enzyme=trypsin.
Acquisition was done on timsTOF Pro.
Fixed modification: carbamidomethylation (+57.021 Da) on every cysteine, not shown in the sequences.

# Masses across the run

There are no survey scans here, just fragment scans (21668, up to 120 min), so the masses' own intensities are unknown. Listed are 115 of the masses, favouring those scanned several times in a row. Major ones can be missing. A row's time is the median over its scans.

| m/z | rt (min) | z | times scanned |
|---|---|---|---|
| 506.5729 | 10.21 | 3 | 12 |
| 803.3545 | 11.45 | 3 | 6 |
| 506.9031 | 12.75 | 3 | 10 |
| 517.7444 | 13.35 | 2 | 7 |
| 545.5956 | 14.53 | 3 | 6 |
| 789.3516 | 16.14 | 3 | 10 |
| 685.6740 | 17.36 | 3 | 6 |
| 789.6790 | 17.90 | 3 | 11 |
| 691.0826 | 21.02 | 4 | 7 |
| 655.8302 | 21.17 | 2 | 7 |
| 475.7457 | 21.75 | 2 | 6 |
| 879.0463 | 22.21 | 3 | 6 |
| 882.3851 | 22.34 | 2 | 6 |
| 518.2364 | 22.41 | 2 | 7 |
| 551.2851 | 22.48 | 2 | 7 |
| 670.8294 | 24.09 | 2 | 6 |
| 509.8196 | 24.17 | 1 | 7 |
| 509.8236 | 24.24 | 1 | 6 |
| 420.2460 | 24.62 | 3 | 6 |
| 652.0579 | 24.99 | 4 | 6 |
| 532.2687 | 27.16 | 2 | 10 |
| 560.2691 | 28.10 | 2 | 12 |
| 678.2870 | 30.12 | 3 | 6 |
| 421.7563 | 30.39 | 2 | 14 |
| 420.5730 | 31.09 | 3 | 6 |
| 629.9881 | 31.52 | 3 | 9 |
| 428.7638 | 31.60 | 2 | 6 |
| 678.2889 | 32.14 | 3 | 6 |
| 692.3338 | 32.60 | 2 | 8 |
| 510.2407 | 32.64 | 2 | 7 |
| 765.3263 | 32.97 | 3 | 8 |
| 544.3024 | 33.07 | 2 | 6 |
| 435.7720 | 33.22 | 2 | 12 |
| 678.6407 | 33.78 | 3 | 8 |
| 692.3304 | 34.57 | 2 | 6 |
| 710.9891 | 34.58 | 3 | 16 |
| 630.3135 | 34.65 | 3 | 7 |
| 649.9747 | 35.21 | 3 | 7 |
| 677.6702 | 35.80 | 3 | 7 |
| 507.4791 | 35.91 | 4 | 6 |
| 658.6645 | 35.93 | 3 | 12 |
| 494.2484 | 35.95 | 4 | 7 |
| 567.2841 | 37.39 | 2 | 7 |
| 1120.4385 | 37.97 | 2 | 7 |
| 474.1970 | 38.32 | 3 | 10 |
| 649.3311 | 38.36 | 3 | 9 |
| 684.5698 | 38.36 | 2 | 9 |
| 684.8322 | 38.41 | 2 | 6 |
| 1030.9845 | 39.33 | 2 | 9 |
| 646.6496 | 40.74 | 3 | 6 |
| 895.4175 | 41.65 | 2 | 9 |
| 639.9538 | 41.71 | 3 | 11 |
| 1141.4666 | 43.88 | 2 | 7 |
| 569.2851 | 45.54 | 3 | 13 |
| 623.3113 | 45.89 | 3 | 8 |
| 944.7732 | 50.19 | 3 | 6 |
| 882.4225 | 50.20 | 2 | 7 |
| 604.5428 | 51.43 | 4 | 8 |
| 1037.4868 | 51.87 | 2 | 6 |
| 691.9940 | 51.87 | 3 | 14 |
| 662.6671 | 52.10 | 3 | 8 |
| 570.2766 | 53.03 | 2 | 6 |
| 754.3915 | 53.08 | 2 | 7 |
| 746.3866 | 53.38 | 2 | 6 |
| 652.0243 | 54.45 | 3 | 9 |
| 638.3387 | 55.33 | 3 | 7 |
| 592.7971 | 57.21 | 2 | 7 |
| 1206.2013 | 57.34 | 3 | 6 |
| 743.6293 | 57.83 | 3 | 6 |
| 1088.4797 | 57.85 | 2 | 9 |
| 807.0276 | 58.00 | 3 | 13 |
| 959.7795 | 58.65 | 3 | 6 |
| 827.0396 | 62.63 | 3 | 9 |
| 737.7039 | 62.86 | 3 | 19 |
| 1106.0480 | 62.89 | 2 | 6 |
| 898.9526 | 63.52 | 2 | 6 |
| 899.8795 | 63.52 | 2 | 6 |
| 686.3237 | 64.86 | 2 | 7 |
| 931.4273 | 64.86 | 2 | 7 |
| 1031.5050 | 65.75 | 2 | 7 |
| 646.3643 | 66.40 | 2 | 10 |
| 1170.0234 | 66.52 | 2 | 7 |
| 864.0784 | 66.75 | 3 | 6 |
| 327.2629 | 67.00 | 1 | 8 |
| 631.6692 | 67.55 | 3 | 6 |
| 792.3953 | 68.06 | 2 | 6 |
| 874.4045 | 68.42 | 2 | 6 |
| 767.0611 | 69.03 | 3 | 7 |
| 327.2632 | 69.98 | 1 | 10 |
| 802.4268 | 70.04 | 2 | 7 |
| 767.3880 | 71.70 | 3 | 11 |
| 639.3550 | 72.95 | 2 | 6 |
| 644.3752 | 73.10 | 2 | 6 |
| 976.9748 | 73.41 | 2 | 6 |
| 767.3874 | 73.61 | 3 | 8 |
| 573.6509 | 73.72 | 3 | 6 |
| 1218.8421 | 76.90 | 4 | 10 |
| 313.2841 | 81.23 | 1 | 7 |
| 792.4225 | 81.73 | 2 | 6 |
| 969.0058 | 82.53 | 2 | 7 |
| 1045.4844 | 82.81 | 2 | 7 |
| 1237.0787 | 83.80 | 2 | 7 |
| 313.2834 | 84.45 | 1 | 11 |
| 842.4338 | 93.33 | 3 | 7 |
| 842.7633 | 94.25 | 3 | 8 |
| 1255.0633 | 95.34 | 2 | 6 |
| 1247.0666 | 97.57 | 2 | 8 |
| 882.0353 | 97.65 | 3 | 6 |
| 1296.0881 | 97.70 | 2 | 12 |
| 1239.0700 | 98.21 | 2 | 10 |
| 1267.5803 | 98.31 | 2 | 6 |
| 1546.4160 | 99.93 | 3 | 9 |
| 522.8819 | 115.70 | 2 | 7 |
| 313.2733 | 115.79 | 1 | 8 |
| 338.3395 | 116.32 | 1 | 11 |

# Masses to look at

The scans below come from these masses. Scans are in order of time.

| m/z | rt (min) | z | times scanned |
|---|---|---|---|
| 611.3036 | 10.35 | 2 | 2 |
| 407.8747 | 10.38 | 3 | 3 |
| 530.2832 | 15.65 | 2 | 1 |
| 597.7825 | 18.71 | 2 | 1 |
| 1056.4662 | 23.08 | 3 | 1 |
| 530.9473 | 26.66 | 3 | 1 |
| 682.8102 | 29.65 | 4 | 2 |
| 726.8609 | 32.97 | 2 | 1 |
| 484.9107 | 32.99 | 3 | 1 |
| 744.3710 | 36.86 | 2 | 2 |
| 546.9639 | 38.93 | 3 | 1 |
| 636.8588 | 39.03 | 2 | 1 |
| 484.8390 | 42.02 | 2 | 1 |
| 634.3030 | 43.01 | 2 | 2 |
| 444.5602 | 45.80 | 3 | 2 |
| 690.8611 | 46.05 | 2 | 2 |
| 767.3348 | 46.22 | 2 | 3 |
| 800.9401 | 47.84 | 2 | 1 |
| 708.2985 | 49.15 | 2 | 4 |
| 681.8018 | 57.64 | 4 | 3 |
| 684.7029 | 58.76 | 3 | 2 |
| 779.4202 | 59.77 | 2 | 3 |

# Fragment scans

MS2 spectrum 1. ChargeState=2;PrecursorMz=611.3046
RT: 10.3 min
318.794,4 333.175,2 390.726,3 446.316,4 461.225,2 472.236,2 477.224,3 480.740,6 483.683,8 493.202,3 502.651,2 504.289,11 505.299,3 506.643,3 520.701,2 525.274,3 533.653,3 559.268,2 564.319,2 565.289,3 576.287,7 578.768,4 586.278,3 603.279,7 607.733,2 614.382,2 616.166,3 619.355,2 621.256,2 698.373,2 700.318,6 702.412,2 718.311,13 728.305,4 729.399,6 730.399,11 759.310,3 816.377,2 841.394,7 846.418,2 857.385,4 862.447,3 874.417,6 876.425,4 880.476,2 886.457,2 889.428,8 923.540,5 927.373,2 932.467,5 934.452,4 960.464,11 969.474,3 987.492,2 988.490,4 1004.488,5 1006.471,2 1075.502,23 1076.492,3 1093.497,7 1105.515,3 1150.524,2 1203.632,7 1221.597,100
Interpreted peaks: y3 (333.175); b8(2+) (480.740); y4 (493.202); b4 (504.289); y5 (621.256); y6-18 (700.318); y6 (718.311); b6 (729.399); y7-17 (857.385); y7 (874.417); b7 (889.428); a8 (932.467); b8 (960.464); y8-18 (969.474); y8 (987.492); b9 (1075.502); parent (1221.597)
Peptide candidates:
1. AYLRPQCADK - firm

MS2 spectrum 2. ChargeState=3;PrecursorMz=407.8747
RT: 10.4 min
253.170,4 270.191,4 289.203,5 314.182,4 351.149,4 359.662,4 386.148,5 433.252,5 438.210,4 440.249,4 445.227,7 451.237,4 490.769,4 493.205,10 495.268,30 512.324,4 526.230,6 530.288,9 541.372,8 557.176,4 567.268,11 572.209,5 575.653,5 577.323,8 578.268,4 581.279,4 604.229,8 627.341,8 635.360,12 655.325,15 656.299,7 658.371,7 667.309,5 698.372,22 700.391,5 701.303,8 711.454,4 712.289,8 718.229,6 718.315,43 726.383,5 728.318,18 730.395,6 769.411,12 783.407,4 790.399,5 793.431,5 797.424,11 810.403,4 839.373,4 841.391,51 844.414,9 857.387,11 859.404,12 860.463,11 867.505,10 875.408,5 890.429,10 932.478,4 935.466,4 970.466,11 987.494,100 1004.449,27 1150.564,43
Same neutral mass as scan 1, in a different charge state and at about the same time. Recurring here: that scan's y4, y6 and y8.
Interpreted peaks: y6-17(2+) (351.149); y6(2+) (359.662); internal PQC (386.148); internal YLR (433.252); y4 (493.205); y9-17(2+) (567.268); internal PQCAD (572.209); y6 (718.315); y7-17 (857.387); y8-17 (970.466); y8 (987.494); y9 (1150.564)
Peptide candidates:
1. AYLRPQCADK - good

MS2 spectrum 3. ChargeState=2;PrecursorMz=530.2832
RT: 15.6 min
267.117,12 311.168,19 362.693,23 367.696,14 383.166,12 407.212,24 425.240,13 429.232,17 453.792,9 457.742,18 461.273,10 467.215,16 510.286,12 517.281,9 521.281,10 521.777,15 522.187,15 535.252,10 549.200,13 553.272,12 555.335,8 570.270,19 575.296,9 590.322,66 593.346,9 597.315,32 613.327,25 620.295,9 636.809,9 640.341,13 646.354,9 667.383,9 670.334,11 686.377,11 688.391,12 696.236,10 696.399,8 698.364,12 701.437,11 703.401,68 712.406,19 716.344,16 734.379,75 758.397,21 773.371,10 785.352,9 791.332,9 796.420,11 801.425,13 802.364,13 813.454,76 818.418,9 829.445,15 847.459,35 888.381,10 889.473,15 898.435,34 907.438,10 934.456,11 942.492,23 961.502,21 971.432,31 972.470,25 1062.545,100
Interpreted peaks: nothing assigned
Peptide candidates: unassigned

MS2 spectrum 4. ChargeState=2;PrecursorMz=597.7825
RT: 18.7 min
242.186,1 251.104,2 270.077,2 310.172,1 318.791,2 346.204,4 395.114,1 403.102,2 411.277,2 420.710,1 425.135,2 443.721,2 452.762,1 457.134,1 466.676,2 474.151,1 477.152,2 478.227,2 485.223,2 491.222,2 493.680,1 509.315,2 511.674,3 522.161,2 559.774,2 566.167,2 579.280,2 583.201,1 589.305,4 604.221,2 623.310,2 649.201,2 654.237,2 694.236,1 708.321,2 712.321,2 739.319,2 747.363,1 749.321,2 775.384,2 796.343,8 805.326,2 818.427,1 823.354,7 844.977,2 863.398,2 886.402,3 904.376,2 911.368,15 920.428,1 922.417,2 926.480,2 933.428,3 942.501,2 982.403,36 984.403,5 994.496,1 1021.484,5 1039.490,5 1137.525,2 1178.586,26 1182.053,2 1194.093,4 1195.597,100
Interpreted peaks: y3 (346.204); y6 (739.319); y7 (796.343); y8 (911.368); y9 (982.403)
Peptide candidates:
1. VIADGDDYQAK - firm

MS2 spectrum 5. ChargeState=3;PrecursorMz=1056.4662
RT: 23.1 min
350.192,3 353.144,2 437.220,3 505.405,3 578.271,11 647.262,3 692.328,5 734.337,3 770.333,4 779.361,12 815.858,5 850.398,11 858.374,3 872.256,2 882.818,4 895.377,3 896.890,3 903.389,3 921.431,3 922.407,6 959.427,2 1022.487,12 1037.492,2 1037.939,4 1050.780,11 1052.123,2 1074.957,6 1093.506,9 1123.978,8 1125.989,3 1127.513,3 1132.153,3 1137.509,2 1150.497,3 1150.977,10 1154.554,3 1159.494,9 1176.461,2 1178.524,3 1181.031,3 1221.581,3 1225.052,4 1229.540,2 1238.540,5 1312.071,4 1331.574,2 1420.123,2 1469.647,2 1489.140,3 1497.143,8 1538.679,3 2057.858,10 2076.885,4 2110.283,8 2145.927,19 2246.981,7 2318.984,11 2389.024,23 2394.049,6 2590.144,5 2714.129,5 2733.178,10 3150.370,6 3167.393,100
Interpreted peaks: y7 (692.328); y8 (779.361); y9 (850.398); y10 (921.431); y11 (1022.487); b22(2+) (1037.939); parent-17(3+) (1050.780); y12 (1093.506); b24(2+) (1123.978); b13 (1137.509); b25-18(2+) (1150.497); b25-17(2+) (1150.977); b25(2+) (1159.494); y24(2+) (1181.031); y13 (1221.581); b27-18(2+) (1229.540); b27(2+) (1238.540); y31(2+) (1469.647); b33(2+) (1497.143); b17 (1538.679); b22-17 (2057.858); b23 (2145.927); b24 (2246.981); b26 (2389.024); b28 (2590.144); y29-17 (2733.178); parent (3167.393)
Peptide candidates:
1. AASTSGASSSSRSNSEAYSASQATAASNAASSSR - good

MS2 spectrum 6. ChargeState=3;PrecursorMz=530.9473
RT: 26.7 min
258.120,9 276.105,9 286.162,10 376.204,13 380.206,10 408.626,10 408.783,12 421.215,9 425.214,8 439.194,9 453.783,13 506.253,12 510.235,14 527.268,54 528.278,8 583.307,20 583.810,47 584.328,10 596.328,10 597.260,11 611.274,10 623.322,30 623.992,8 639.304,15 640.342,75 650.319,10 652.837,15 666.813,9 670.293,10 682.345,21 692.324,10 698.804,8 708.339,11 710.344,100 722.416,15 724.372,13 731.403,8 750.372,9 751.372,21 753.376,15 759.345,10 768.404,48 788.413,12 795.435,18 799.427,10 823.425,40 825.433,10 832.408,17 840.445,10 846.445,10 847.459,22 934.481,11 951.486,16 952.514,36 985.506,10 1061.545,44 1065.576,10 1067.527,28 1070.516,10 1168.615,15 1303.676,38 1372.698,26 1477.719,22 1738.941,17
Interpreted peaks: b4 (425.214); y4-17 (510.235); y4 (527.268); b11(2+) (583.307); y10(2+) (583.810); y5-17 (623.322); b6 (639.304); y5 (640.342); a7 (682.345); b7-18 (692.324); b7 (710.344); y6-17 (751.372); y6 (768.404); b8 (823.425); b9-17 (934.481); b9 (951.486); y8 (952.514); y11 (1303.676); y12-18 (1372.698); y13 (1477.719)
Peptide candidates:
1. LSSHVDAIQLTHNR - firm

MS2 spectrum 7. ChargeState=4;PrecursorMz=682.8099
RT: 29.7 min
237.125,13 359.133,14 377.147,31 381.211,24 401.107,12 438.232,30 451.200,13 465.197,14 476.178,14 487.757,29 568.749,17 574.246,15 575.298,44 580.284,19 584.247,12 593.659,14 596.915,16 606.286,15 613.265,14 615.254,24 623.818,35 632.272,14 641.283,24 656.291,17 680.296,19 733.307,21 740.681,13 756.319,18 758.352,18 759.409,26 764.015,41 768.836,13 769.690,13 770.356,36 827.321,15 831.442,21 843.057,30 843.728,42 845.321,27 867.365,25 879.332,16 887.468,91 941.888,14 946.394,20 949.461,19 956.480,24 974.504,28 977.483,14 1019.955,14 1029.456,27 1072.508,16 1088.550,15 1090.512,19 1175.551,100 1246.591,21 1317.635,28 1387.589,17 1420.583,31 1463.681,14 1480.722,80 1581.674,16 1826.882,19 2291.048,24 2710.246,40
Interpreted peaks: y3 (381.211); y4 (438.232); b5-17 (476.178); y10(2+) (487.757); b12(2+) (574.246); y5 (575.298); y13(2+) (623.818); b15-17(2+) (733.307); y7 (759.409); b16-17(2+) (768.836); y24(3+) (769.690); y26(3+) (843.057); y9 (887.468); y20(2+) (949.461); y10-18 (956.480); y10 (974.504); y11 (1088.550); y14 (1317.635); y15-17 (1463.681); y15 (1480.722); y19 (1826.882); b24 (2291.048)
Peptide candidates:
1. SNGYANSHASSATYAASNSGAALHGYAK - firm

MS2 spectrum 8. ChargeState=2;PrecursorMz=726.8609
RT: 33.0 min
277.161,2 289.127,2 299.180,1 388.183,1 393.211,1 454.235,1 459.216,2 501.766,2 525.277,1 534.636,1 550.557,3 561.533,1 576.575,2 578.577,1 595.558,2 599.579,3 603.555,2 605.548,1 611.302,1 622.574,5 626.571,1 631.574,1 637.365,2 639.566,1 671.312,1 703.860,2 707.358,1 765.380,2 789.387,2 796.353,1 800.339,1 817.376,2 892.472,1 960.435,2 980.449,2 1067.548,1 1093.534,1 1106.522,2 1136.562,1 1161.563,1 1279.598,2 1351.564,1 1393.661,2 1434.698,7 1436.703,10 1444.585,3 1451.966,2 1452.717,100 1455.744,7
Interpreted peaks: b4 (454.235); b5 (525.277); b6-17 (671.312); y6 (765.380); a7 (789.387); b7-17 (800.339); b7 (817.376); b8 (980.449); b9 (1093.534); y11-17 (1279.598); parent (1452.717)
Peptide candidates:
1. RAPEAYEYLANR - good

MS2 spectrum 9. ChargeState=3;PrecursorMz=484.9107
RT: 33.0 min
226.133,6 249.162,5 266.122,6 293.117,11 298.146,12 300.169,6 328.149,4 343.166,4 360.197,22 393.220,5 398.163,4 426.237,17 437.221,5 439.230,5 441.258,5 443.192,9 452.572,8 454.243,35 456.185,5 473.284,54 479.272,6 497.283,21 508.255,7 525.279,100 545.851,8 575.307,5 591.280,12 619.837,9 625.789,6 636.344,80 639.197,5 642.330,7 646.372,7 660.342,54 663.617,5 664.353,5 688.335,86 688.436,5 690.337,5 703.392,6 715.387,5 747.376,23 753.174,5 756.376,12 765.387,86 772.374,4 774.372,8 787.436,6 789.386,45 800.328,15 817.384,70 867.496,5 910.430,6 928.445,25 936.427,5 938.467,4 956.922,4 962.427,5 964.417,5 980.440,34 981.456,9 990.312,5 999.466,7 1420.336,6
Same neutral mass as scan 8, at another charge and at about the same time. The peaks in common include scan 8's b4, b5, b7, b8 and y6.
Interpreted peaks: y3-17 (343.166); y3 (360.197); b4-17 (437.221); b4 (454.243); y4 (473.284); a5 (497.283); b5-17 (508.255); b5 (525.279); y5 (636.344); a6 (660.342); b6 (688.335); y6-18 (747.376); y6 (765.387); a7 (789.386); b7 (817.384); y7-18 (910.430); y7 (928.445); b8-18 (962.427); b8 (980.440)
Peptide candidates:
1. RAPEAYEYLANR - firm

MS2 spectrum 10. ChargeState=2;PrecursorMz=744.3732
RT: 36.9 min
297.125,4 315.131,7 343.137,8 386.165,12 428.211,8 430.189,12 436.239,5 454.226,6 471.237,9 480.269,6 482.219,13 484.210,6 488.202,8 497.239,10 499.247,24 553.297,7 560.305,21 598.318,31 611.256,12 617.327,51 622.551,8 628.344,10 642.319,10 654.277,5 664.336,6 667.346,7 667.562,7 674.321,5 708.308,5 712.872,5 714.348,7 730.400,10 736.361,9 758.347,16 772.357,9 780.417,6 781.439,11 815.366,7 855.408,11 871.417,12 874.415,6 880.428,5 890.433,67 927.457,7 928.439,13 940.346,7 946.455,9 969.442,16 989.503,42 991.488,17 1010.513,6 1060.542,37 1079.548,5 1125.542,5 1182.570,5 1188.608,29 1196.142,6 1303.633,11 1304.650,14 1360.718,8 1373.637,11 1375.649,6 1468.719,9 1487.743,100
Interpreted peaks: internal ADQ (315.131); internal ADQA (386.165); b4 (428.211); b5-17 (482.219); b5 (499.247); y6 (560.305); b6 (598.318); y7 (617.327); y8 (730.400); b7 (758.347); b8 (871.417); y9 (890.433); b9 (928.439); y10 (989.503); y11 (1060.542); y12 (1188.608); y13 (1303.633); parent (1487.743)
Peptide candidates:
1. LADQAVCIGPASSAK - firm

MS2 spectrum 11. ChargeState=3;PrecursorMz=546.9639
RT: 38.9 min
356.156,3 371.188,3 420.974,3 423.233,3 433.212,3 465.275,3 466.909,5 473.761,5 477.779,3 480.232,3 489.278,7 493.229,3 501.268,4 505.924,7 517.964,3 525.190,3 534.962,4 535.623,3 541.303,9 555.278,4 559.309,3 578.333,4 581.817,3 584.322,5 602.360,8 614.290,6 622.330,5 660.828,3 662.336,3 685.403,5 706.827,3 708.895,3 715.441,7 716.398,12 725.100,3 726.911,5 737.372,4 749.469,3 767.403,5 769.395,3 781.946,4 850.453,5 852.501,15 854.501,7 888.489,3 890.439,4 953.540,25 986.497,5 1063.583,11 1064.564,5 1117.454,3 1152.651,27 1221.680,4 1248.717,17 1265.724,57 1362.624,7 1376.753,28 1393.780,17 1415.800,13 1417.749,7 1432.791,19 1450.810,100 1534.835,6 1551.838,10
Interpreted peaks: b4-18 (356.156); y4 (489.278); y9(2+) (541.303); y5 (602.360); y6 (715.441); b8-18 (769.395); y7 (852.501); y8 (953.540); y9-18 (1063.583); y9-17 (1064.564); y10 (1152.651); y11-17 (1248.717); y11 (1265.724); y12-17 (1376.753); y12 (1393.780); y13-18 (1432.791); y13 (1450.810); y14-17 (1534.835); y14 (1551.838)
Peptide candidates:
1. STGQLAQTHLLSQVR - firm

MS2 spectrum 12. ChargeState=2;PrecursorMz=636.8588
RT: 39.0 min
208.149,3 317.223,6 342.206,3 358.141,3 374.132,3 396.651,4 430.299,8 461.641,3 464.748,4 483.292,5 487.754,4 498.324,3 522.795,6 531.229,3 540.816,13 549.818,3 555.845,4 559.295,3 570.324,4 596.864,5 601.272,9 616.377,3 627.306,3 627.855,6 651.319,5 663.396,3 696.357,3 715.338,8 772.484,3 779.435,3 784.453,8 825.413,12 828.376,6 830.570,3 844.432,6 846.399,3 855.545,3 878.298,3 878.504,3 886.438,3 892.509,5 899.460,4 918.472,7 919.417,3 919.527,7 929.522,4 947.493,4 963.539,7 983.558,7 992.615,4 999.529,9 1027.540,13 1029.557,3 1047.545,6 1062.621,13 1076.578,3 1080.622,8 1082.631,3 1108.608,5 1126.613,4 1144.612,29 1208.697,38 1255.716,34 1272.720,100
Interpreted peaks: y3 (317.223); y4 (430.299); parent-18(2+) (627.855); b6-18 (696.357); b7-18 (825.413); b8-64 (892.509); b9-64 (963.539); b9 (1027.540); y9-18 (1029.557); y10-64 (1080.622); b10-18 (1108.608); b10 (1126.613); y10 (1144.612); parent (1272.720)
Peptide candidates:
1. KPEM(ox)VIELAVK - firm

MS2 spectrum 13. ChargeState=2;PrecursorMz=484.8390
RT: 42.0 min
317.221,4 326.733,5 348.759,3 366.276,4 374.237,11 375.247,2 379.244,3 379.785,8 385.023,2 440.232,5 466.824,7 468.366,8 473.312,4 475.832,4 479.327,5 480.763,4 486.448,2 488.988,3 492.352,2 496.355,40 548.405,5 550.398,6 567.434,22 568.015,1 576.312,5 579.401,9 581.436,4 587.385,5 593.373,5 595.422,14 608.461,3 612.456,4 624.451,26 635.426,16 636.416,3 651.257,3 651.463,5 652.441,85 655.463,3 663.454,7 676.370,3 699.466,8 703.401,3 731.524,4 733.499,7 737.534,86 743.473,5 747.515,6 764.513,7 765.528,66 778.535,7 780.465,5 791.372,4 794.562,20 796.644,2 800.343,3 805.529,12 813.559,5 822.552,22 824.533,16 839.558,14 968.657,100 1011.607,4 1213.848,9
Interpreted peaks: y3 (317.221); b6(2+) (326.733); y4 (374.237); y5 (473.312); parent-18(2+) (475.832); b4-17 (479.327); b4 (496.355); b5 (595.422); a6 (624.451); b6-17 (635.426); b6 (652.441); y7 (699.466); a7 (737.534); b7-18 (747.515); b7 (765.528); b8-17 (805.529); b8 (822.552); parent (968.657)
Peptide candidates:
1. RILLVGLGK - good

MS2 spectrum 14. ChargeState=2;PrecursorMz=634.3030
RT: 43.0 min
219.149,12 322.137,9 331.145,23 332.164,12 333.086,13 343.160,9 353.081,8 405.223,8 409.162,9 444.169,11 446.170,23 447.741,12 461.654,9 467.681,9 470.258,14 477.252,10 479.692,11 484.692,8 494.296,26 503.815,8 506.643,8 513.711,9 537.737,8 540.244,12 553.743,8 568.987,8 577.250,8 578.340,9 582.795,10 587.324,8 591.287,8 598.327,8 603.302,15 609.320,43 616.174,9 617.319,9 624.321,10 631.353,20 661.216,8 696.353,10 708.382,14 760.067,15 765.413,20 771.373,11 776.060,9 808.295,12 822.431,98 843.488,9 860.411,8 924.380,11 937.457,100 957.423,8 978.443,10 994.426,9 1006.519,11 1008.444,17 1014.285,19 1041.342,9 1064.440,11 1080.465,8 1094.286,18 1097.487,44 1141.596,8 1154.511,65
Interpreted peaks: nothing assigned
Peptide candidates: not identified

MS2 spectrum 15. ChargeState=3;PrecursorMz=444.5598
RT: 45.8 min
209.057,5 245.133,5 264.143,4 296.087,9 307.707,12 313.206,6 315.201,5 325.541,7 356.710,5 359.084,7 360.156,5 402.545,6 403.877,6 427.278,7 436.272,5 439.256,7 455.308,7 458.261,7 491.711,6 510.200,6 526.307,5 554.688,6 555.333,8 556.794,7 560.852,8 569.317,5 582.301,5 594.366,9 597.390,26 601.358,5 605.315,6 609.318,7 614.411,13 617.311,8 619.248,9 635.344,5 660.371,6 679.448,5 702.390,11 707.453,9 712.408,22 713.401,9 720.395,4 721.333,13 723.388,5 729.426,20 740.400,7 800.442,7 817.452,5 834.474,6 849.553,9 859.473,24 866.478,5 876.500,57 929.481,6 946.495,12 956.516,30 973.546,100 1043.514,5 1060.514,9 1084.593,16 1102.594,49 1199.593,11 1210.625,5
Interpreted peaks: y5(2+) (307.707); y2-18 (313.206); y6-17(2+) (356.710); internal PFD (360.156); y3-17 (427.278); y5-17 (597.390); y5 (614.411); y6-17 (712.408); y6 (729.426); y7-17 (859.473); y7 (876.500); y8-17 (956.516); y8 (973.546); y9-18 (1084.593); y9 (1102.594); y10-17 (1199.593)
Peptide candidates:
1. DNEPFDVALRR - firm

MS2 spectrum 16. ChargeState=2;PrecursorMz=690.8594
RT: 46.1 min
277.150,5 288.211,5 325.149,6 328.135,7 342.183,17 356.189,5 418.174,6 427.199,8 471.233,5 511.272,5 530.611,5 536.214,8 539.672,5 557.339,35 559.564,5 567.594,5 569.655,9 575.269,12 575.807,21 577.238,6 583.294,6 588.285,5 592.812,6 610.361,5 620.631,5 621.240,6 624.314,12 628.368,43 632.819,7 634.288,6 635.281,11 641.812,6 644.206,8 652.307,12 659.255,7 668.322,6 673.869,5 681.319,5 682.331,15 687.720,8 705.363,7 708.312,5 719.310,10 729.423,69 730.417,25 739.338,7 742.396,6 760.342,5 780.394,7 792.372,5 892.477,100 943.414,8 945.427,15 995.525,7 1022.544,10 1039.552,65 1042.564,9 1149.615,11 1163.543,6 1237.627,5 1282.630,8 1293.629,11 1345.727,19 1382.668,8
Interpreted peaks: b3-17 (325.149); b4-18 (471.233); y9-18(2+) (511.272); y5 (557.339); y6-18 (610.361); a5 (624.314); y6 (628.368); y11-17(2+) (632.819); b5-17 (635.281); b5 (652.307); y7 (729.423); y8 (892.477); y9 (1039.552)
Peptide candidates:
1. VNQFYTAPTAIR - good

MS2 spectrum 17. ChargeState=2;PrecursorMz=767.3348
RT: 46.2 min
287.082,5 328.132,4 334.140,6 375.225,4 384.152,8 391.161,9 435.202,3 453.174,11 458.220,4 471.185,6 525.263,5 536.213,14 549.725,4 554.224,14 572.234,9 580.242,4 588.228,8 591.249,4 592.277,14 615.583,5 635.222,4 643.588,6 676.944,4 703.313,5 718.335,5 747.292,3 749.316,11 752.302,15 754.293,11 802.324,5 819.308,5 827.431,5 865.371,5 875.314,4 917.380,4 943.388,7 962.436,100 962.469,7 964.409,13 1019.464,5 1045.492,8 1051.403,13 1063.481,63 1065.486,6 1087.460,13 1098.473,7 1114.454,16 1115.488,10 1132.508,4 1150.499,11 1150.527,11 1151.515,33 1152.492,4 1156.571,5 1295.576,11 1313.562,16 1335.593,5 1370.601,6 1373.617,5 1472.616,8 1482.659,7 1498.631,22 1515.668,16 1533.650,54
Interpreted peaks: y3 (375.225); b3 (384.152); b4-18 (453.174); b4 (471.185); b5-18 (554.224); b5 (572.234); internal PICGC (588.228); y5 (592.277); y6 (752.302); y7 (865.371); y8 (962.436); y9-18 (1045.492); y9 (1063.481); y10-18 (1132.508); y10 (1150.527); y11-18 (1295.576); y11 (1313.562); y12 (1370.601)
Peptide candidates:
1. YGYSTPICGCLDK - firm

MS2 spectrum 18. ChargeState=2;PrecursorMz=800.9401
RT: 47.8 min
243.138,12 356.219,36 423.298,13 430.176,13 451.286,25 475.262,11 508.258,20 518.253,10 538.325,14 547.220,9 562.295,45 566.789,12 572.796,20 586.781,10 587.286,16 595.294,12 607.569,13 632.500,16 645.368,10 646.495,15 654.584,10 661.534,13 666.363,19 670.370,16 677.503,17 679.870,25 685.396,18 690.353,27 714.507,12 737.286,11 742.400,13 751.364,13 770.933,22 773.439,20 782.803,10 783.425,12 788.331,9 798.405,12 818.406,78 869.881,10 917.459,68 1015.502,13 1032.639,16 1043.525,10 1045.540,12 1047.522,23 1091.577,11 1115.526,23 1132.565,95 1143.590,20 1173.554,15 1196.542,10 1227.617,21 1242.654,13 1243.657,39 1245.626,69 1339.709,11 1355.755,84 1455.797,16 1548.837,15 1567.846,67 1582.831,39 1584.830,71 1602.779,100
Interpreted peaks: b2 (243.138); b3 (356.219); b4-18 (451.286); y4 (475.262); b5-18 (538.325); y5 (562.295); y10(2+) (566.789); y12(2+) (679.870); y6 (690.353); y7 (818.406); y9 (1045.540); y10-17 (1115.526); y10 (1132.565); b12 (1339.709)
Peptide candidates:
1. ELLISQVQQSNVSR - firm

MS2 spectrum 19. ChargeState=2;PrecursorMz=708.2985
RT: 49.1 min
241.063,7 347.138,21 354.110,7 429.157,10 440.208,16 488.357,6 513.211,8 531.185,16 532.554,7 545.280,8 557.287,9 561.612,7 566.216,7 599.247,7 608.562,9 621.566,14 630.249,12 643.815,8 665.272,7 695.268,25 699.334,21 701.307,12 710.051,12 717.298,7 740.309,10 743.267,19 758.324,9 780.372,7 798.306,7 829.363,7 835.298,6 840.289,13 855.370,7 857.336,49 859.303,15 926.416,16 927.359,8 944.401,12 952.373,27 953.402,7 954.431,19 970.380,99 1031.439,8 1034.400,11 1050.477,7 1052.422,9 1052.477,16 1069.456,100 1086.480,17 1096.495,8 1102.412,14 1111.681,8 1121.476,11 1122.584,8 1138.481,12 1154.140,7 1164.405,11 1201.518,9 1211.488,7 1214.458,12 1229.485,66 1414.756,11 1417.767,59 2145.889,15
Interpreted peaks: y3 (347.138); internal PGTCP (513.211); b5 (531.185); b7 (743.267); b8-17 (840.289); b9-18 (952.373); b9 (970.380); b10-17 (1052.422); b10 (1069.456); b11-18 (1211.488); b11 (1229.485)
Peptide candidates:
1. DPGTCPDNIVCPA - fair

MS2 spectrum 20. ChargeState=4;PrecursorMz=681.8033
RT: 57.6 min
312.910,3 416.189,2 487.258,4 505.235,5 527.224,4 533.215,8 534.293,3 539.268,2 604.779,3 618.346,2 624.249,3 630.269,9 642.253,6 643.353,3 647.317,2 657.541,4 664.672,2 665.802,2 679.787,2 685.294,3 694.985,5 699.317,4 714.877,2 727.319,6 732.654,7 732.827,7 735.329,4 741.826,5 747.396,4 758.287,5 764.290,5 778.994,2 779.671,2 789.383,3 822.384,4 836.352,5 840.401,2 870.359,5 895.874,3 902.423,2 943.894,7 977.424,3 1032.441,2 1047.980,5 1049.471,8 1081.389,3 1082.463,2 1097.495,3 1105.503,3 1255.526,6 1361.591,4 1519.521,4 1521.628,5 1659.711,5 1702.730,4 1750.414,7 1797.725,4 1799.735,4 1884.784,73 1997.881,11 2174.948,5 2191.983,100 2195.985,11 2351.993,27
Interpreted peaks: b4 (533.215); b12(2+) (727.319); y19-17 (2174.948); y19 (2191.983); y20 (2351.993)
Peptide candidates:
1. KPM(ox)CHTFEGTFTIAVDNHCDVTK - tentative

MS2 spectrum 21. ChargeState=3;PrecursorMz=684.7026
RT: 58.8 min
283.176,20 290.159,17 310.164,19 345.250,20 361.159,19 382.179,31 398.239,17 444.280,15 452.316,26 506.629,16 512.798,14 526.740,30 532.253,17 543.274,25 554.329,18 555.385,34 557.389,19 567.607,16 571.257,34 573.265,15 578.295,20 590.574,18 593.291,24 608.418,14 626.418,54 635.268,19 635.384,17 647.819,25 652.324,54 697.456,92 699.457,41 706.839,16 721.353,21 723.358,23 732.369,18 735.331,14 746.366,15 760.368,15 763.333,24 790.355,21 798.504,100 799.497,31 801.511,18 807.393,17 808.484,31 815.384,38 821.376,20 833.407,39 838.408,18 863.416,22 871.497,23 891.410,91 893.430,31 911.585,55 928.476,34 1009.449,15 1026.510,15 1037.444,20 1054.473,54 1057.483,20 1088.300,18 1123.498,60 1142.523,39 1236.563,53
Interpreted peaks: y3 (345.250); b6(2+) (382.179); y5 (555.385); b10(2+) (571.257); y6 (626.418); y7 (697.456); y8 (798.504); a8 (863.416); b8 (891.410); y9 (911.585); b9-17 (1037.444); b9 (1054.473); b10-18 (1123.498); b11-18 (1236.563)
Peptide candidates:
1. KVEDYQAGYSLTAAPIVVK - firm

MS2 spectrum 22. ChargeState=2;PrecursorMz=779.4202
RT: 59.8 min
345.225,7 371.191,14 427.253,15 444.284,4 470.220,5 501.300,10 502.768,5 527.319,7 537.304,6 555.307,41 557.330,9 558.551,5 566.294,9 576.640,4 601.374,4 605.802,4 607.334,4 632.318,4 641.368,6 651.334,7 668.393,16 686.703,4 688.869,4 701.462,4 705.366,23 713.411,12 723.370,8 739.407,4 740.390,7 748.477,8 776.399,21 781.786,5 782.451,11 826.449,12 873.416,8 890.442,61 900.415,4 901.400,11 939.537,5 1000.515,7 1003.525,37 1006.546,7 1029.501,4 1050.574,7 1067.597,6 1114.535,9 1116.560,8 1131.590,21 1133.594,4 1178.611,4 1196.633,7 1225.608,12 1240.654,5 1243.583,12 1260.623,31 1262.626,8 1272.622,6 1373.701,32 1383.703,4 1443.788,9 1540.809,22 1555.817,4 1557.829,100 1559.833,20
Interpreted peaks: y3 (345.225); internal IEQ (371.191); b4 (427.253); y4 (444.284); y5 (501.300); b5-18 (537.304); b5 (555.307); y11(2+) (566.294); y7-64 (641.368); b6 (668.393); y7 (705.366); y8 (776.399); y9-64 (826.449); y9-17 (873.416); y9 (890.442); b9 (1000.515); y10 (1003.525); b11 (1114.535); y11 (1131.590); y12-64 (1196.633); y12-17 (1243.583); y12 (1260.623); y13 (1373.701); b14 (1383.703); parent (1557.829)
Peptide candidates:
1. LAIEQINAM(ox)GGVLGR - firm

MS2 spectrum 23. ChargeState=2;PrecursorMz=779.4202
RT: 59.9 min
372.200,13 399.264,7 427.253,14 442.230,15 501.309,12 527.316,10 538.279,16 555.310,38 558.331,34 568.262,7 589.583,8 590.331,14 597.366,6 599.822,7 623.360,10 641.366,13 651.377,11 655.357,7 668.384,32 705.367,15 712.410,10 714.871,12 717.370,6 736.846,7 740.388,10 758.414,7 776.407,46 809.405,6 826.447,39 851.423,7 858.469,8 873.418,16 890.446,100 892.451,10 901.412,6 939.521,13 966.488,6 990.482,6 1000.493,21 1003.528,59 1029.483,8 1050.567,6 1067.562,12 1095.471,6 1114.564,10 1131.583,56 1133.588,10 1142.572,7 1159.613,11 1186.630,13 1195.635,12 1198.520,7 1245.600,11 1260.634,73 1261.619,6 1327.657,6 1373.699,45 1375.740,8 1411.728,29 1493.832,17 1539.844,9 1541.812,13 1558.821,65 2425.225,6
The same precursor as scan 22 and at about the same time. Recurring here: scan 22's y5, y7, y8, y9, y10, y11, y12 and y13.
Interpreted peaks: b4 (427.253); internal AIEQ (442.230); y5 (501.309); a5 (527.316); b5-17 (538.279); b5 (555.310); y6 (558.331); y7-64 (641.366); b6-17 (651.377); b6 (668.384); y7 (705.367); y8-64 (712.410); y8 (776.407); y9-64 (826.447); y9-17 (873.418); y9 (890.446); b9 (1000.493); y10 (1003.528); b11 (1114.564); y11 (1131.583); y12 (1260.634); y13 (1373.699)
Peptide candidates:
1. LAIEQINAM(ox)GGVLGR - firm

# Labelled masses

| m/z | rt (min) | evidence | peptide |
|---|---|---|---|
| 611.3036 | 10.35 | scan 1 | AYLRPQCADK |
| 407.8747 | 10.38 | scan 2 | AYLRPQCADK |
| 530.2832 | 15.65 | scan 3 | unlabelled |
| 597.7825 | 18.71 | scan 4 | VIADGDDYQAK |
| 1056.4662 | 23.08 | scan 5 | AASTSGASSSSRSNSEAYSASQATAASNAASSSR |
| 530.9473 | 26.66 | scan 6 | LSSHVDAIQLTHNR |
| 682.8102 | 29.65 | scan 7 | SNGYANSHASSATYAASNSGAALHGYAK |
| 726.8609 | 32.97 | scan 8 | RAPEAYEYLANR |
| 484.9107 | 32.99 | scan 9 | RAPEAYEYLANR |
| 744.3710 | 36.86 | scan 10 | LADQAVCIGPASSAK |
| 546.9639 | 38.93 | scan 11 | STGQLAQTHLLSQVR |
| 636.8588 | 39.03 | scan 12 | KPEM(ox)VIELAVK |
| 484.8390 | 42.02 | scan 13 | RILLVGLGK |
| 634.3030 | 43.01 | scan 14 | unlabelled |
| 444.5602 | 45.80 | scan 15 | DNEPFDVALRR |
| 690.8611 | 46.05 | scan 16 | VNQFYTAPTAIR |
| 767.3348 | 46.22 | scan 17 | YGYSTPICGCLDK |
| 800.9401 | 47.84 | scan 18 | ELLISQVQQSNVSR |
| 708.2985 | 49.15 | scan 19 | DPGTCPDNIVCPA (uncertain) |
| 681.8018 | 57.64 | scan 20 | KPM(ox)CHTFEGTFTIAVDNHCDVTK (uncertain) |
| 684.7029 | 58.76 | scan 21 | KVEDYQAGYSLTAAPIVVK |
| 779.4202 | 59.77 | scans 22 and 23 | LAIEQINAM(ox)GGVLGR |